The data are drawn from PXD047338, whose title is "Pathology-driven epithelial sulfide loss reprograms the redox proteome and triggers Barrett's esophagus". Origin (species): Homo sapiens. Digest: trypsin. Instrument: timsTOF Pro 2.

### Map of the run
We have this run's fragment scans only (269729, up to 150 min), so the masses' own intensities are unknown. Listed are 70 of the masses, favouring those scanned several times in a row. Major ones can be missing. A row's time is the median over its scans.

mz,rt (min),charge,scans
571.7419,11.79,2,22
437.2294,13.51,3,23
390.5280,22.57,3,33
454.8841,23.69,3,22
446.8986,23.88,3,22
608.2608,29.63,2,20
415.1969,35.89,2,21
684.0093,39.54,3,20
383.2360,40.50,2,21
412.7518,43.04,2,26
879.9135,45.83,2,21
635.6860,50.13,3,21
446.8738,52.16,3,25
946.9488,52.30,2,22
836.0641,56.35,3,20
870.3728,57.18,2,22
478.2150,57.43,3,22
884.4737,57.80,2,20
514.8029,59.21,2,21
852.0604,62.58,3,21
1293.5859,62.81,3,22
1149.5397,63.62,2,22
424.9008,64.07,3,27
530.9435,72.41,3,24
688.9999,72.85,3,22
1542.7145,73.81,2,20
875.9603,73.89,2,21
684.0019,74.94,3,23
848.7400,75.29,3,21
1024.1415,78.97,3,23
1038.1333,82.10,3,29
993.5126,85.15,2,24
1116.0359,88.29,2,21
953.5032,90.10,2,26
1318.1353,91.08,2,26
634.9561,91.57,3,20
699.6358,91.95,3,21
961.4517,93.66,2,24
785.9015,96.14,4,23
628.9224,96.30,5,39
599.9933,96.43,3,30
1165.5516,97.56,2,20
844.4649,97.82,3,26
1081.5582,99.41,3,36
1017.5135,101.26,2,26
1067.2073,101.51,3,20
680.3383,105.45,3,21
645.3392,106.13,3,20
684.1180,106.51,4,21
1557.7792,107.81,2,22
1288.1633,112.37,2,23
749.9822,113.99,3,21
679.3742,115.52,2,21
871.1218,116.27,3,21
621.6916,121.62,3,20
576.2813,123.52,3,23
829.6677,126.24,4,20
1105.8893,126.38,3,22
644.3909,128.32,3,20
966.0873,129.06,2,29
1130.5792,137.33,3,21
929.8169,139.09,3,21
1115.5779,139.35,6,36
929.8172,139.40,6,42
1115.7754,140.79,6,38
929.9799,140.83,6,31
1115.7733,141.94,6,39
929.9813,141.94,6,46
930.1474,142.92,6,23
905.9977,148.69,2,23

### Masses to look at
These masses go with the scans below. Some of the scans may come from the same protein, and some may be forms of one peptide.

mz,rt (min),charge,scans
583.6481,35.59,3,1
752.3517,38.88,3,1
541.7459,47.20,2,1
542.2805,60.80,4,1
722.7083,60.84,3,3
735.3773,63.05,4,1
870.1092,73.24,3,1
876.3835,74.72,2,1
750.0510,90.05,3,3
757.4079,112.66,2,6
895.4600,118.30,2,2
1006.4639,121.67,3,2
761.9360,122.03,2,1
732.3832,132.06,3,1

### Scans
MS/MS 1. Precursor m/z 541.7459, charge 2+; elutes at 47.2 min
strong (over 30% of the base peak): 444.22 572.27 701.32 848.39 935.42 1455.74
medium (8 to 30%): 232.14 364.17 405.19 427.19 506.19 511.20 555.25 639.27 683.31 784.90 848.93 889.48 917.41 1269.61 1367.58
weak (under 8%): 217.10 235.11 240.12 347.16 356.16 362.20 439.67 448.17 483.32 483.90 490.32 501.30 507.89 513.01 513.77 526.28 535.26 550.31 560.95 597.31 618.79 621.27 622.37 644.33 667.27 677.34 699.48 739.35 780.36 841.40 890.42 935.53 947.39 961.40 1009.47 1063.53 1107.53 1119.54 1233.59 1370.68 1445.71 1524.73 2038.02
Annotation: 232.14 y2 +GR; 347.16 y3 +D; 444.22 y4 +P; 572.27 y5 +Q; 701.32 y6 +E; 848.39 y7 +F; 935.42 y8 +S; 235.11 b2 +FS; 639.27 b5 +FEQ; 427.19 y4-NH3; 555.25 y5-NH3; 683.31 y6-H2O; 917.41 y8-H2O; 364.17 b3-H2O; 621.27 b5-H2O
Assignment: FSFEQPDGR
Estimated confidence: almost certain
Close rivals: none close
From: Caspase-1 (CASP1, P29466)

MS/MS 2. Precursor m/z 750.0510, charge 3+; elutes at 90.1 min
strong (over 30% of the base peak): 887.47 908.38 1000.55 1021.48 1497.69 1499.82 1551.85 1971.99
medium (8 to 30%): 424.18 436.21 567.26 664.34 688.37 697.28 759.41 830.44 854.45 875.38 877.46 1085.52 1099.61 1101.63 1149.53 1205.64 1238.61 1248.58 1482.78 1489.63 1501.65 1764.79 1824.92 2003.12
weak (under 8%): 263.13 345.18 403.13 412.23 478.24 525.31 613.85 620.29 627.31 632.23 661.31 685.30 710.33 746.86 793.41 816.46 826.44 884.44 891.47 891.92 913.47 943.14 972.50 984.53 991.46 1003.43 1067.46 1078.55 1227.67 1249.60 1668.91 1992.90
Annotation: 412.23 y3 +QHK; 525.31 y4 +I; 688.37 y5 +Y; 759.41 y6 +A; 830.44 y7 +A; 887.47 y8 +G; 1000.55 y9 +L; 1099.61 y10 +V; 1227.67 y11 +Q; 1551.85 y14 +PNL; 877.46 y16²⁺ +SD; 1824.92 y17 +A; 1971.99 y18 +M(+15.99); 424.18 b3 +YLM(+15.99); 697.28 b6 +ASD; 908.38 b8 +PN; 1021.48 b9 +L; 1149.53 b10 +Q; 1248.58 b11 +V; 1003.43 b9-H2O; 1085.52 b10-CH4SO
Assignment: YLM(+15.99)ASDPNLQVLGAAYIQHK
Estimated confidence: almost certain
Close rivals: none close
From: Plakophilin-3 (PKP3, Q9Y446)

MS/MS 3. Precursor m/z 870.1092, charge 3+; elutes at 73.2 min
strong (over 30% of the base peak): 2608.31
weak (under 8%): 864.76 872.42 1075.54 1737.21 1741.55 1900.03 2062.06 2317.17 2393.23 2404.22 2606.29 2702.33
Annotation: 2393.23 y23; 2062.06 b20; 2317.17 b23 +SPA; 2404.22 b24 +S; 2608.31 precursor
Assignment: SQGLSGDKTSGFRPIAKPAYSPASW
Estimated confidence: about even
Close rivals: none close
From: Plakophilin-3 (PKP3, Q9Y446), if the peptide is right

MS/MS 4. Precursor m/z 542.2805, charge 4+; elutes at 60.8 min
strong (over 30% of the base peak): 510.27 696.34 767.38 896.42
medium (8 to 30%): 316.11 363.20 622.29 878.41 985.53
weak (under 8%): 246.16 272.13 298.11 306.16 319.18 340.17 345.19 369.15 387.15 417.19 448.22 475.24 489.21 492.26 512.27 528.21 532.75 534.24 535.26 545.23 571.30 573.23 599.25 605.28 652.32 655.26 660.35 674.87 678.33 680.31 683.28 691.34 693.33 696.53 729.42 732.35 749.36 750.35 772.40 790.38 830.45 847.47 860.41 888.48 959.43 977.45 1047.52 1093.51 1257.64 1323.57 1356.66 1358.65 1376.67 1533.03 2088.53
Annotation: 535.26 y4; 622.29 y5 +S; 693.33 y6 +A; 790.38 y7 +P; 830.45 b8; 1093.51 y10-H2O
Assignment: TSGFRPIAKPAYSPASWSSR
Estimated confidence: highly likely
Close rivals: none close
From: Plakophilin-3 (PKP3, Q9Y446)
Looks chimeric with: DAEAWFTSR/2 at m/z 541.75, with 316.11 b3; 363.20 y3; 387.15 b4; 510.27 y4; 573.23 b5; 696.34 y5; 767.38 y6; 896.42 y7

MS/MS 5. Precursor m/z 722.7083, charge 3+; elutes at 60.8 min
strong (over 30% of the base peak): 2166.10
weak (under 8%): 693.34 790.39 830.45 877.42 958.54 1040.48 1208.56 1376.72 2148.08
Same neutral mass as scan 4, in a different charge state and at about the same time. Recurring here: scan 4's b8, y6 and y7.
Annotation: 693.34 y6; 790.39 y7 +P; 877.42 y8 +S; 1040.48 y9 +Y; 1208.56 y11 +PA; 830.45 b8; 958.54 b9 +K; 1376.72 b13; 2166.10 precursor
Assignment: TSGFRPIAKPAYSPASWSSR
Estimated confidence: highly likely
Close rivals: none close
From: Plakophilin-3 (PKP3, Q9Y446)

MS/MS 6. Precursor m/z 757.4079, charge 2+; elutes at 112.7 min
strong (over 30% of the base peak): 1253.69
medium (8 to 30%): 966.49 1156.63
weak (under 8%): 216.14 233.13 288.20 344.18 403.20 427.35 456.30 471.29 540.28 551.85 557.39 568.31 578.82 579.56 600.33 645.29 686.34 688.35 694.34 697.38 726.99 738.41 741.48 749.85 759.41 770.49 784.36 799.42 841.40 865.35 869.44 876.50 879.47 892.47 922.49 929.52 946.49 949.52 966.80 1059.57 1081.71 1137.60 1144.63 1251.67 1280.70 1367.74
Annotation: 403.20 b4-H2O
Assignment: SGYLLKPEFM(+15.99)RR at M+1
Estimated confidence: less likely
Close rivals: none close

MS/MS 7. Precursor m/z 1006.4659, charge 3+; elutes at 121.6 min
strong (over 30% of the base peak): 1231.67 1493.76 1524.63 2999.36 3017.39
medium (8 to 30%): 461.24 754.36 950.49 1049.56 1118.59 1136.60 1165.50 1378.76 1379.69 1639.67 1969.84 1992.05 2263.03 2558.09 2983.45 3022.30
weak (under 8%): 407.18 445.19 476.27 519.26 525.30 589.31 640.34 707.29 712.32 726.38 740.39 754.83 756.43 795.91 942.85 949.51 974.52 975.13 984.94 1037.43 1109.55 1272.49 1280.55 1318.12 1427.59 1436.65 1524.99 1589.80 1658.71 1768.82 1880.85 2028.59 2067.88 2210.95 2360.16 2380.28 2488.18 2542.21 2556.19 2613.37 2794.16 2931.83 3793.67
Annotation: none
Assignment: no reliable match

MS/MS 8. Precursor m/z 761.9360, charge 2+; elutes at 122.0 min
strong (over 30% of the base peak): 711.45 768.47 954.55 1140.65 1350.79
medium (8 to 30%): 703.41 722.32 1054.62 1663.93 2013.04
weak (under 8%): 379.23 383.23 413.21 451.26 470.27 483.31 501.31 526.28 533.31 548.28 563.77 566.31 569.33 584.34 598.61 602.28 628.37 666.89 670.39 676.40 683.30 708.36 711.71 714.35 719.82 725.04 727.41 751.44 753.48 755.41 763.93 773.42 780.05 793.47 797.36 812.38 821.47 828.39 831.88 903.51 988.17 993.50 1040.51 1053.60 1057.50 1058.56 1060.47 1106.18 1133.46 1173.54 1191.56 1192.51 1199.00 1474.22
Annotation: 501.31 y5; 711.45 y7 +PL; 768.47 y8 +G; 954.55 y9 +W; 1053.60 y10 +V; 1140.65 y11 +S; 1350.79 y13 +PI; 383.23 b4; 470.27 b5 +S; 569.33 b6 +V; 755.41 b7 +W; 751.44 y8-NH3; 666.89 y13-H2O²⁺; 727.41 a7
Assignment: ATPISVWGPLGGLVR
Estimated confidence: almost certain
Close rivals: none close
From: mRNA decay activator protein ZFP36 (ZFP36, P26651)

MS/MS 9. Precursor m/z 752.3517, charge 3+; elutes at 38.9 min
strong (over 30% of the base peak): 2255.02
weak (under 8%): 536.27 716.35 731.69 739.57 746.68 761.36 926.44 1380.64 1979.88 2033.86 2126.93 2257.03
Annotation: 536.27 y4; 761.36 b6
Assignment: KLGEM(+15.99)WNNTAADDKQPYEK at M+1
Estimated confidence: less likely
Close rivals: KLGEM(+15.99)WNN(+0.98)TAADDKQPYEK - less likely; KLGEMW(+15.99)NN(+0.98)TAADDKQPYEK - less likely
From: High mobility group protein B1 (HMGB1, P09429), if the peptide is right

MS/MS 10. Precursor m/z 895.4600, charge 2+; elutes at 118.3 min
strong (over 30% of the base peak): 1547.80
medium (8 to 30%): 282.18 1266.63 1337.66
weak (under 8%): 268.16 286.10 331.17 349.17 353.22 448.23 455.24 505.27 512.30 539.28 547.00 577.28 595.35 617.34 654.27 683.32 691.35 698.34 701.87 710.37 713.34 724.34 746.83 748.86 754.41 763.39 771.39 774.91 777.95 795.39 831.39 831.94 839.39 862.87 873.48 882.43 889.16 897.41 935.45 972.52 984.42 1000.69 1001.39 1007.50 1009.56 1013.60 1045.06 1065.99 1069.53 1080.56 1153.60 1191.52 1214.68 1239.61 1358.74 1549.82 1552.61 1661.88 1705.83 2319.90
Annotation: 349.17 y3 +SKD; 448.23 y4 +V; 577.28 y5 +E; 795.39 y7 +FA; 505.27 y9²⁺ +LT; 1080.56 y10 +A; 1266.63 y12 +AD; 1337.66 y13 +A; 1547.80 y15 +PL; 595.35 b6; 710.37 b7 +D; 763.39 b8-H2O; 282.18 internal-PLA; 353.22 internal-PLAA; 539.28 internal-PLAADA
Assignment: ELPLAADALTFAEVSKD
Estimated confidence: almost certain
Close rivals: none close
From: Plakophilin-3 (PKP3, Q9Y446)

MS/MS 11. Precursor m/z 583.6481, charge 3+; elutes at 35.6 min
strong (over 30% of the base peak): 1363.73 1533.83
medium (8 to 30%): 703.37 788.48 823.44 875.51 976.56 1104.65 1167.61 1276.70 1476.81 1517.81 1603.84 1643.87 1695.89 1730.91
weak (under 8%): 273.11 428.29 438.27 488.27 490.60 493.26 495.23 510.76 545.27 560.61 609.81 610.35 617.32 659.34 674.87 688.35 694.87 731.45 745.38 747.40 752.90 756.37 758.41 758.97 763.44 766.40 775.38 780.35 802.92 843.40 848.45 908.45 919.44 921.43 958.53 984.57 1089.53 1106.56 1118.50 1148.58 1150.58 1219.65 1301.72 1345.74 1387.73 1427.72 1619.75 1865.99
Annotation: 428.29 y4; 731.45 y6 +FR; 788.48 y7 +G; 875.51 y8 +S; 976.56 y9 +T; 1104.65 y10 +K; 610.35 y11²⁺ +D; 1276.70 y12 +G; 1363.73 y13 +S; 1476.81 y14 +L; 1533.83 y15 +G; 766.40 b15²⁺; 958.53 y9-H2O; 758.41 y15-H2O²⁺; 1643.87 y16-H2O
Assignment: SQGLSGDKTSGFRPIAK
Estimated confidence: almost certain
Close rivals: none close
From: Plakophilin-3 (PKP3, Q9Y446)

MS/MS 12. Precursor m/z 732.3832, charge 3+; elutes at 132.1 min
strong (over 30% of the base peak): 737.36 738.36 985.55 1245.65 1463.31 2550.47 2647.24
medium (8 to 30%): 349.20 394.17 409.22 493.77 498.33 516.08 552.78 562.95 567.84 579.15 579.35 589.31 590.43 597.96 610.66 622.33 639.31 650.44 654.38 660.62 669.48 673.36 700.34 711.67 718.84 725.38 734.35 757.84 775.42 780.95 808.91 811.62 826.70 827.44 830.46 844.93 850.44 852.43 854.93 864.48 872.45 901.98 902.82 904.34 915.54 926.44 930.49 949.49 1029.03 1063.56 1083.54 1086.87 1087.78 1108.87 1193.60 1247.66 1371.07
Annotation: 409.22 y3 +AYR; 622.33 y6 +GGV; 737.36 y7 +D; 850.44 y8 +L; 949.49 y9 +V; 1063.56 y10 +N; 725.38 b7; 872.45 b8 +F; 985.55 b9 +I; 673.36 b12²⁺ +FNV; 1193.60 y11-NH3
Assignment: KVDEPGVFIFNVLDGGVAYR
Estimated confidence: highly likely
Close rivals: none close
From: E3 ubiquitin-protein ligase LNX (LNX1, Q8TBB1)

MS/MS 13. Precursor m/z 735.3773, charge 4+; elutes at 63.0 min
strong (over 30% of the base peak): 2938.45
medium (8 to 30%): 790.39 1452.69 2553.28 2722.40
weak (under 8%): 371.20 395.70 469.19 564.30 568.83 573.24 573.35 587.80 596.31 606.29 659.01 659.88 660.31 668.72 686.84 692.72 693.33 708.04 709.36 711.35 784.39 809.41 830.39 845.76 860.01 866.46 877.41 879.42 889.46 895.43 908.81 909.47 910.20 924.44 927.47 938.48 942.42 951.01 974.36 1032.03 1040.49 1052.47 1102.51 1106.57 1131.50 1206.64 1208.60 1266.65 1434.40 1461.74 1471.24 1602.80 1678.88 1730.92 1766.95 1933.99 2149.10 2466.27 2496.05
Relative to scan 5, this peptide measures about 772.38 Da heavier. Shared peaks include scan 5's y6, y7, y8 and y9. Moved by the same mass: that scan's b8 to 1602.80 (b16 here), b9 to 1730.92 (b17 here), b13 to 2149.10 (b21 here).
Annotation: 693.33 y6; 790.39 y7 +P; 395.70 y7²⁺; 877.41 y8 +S; 1040.49 y9 +Y; 2466.27 y23; 2553.28 y24 +S; 889.46 y25³⁺ +L; 1602.80 b16; 1730.92 b17 +K; 2149.10 b21; 660.31 y12-NH3²⁺
Assignment: SQGLSGDKTSGFRPIAKPAYSPASWSSR
Estimated confidence: highly likely
Close rivals: none close
From: Plakophilin-3 (PKP3, Q9Y446)

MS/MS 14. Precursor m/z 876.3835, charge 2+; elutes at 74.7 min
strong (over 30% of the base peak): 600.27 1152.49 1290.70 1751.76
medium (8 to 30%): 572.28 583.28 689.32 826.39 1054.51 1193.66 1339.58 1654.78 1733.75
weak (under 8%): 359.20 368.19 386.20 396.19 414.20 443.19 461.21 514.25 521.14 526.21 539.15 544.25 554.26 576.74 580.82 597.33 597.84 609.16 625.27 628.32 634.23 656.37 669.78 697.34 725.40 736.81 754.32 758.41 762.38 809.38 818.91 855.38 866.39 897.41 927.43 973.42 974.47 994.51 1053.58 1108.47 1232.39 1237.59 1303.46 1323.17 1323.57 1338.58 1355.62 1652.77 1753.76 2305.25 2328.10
Annotation: 359.20 y3 +PSR; 526.21 y4 +S(+79.97); 625.27 y5 +V; 754.32 y6 +E; 1152.49 y10; 576.74 y10²⁺; 1338.58 y11 +W; 669.78 y11²⁺; 414.20 b5; 600.27 b6 +W; 697.34 b7 +P; 897.41 b9 +EA; 1054.51 y10-H3PO4; 1355.62 y12-H3PO4; 396.19 b5-H2O; 386.20 a5; 1751.76 precursor
Assignment: AGGLDWPEATEVS(+79.97)PSR
Estimated confidence: highly likely
Close rivals: none close
From: Plakophilin-3 (PKP3, Q9Y446)

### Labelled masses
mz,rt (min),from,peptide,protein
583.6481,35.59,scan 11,SQGLSGDKTSGFRPIAK,PKP3
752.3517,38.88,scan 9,KLGEM(+15.99)WNNTAADDKQPYEK at M+1 (only a guess),"HMGB1, if the peptide is right"
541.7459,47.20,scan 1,FSFEQPDGR,CASP1
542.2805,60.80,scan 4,TSGFRPIAKPAYSPASWSSR,PKP3
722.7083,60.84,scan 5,TSGFRPIAKPAYSPASWSSR,PKP3
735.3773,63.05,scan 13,SQGLSGDKTSGFRPIAKPAYSPASWSSR,PKP3
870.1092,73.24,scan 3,SQGLSGDKTSGFRPIAKPAYSPASW (uncertain),"PKP3, if the peptide is right"
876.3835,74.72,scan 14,AGGLDWPEATEVS(+79.97)PSR,PKP3
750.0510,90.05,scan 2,YLM(+15.99)ASDPNLQVLGAAYIQHK,PKP3
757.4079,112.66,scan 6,SGYLLKPEFM(+15.99)RR at M+1 (only a guess),-
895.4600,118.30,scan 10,ELPLAADALTFAEVSKD,PKP3
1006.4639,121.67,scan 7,unknown,-
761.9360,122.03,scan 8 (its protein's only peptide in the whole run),ATPISVWGPLGGLVR,ZFP36 (rests on one peptide)
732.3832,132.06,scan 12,KVDEPGVFIFNVLDGGVAYR,LNX1

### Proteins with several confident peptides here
- Scans 2, 4, 5, 10, 11, 13 and 14: 6 peptides of Plakophilin-3 (PKP3, Q9Y446). These scans cover residues 95-122, 226-241, 327-346 and 579-595 of its 797 residues. Scan 3 may belong here too.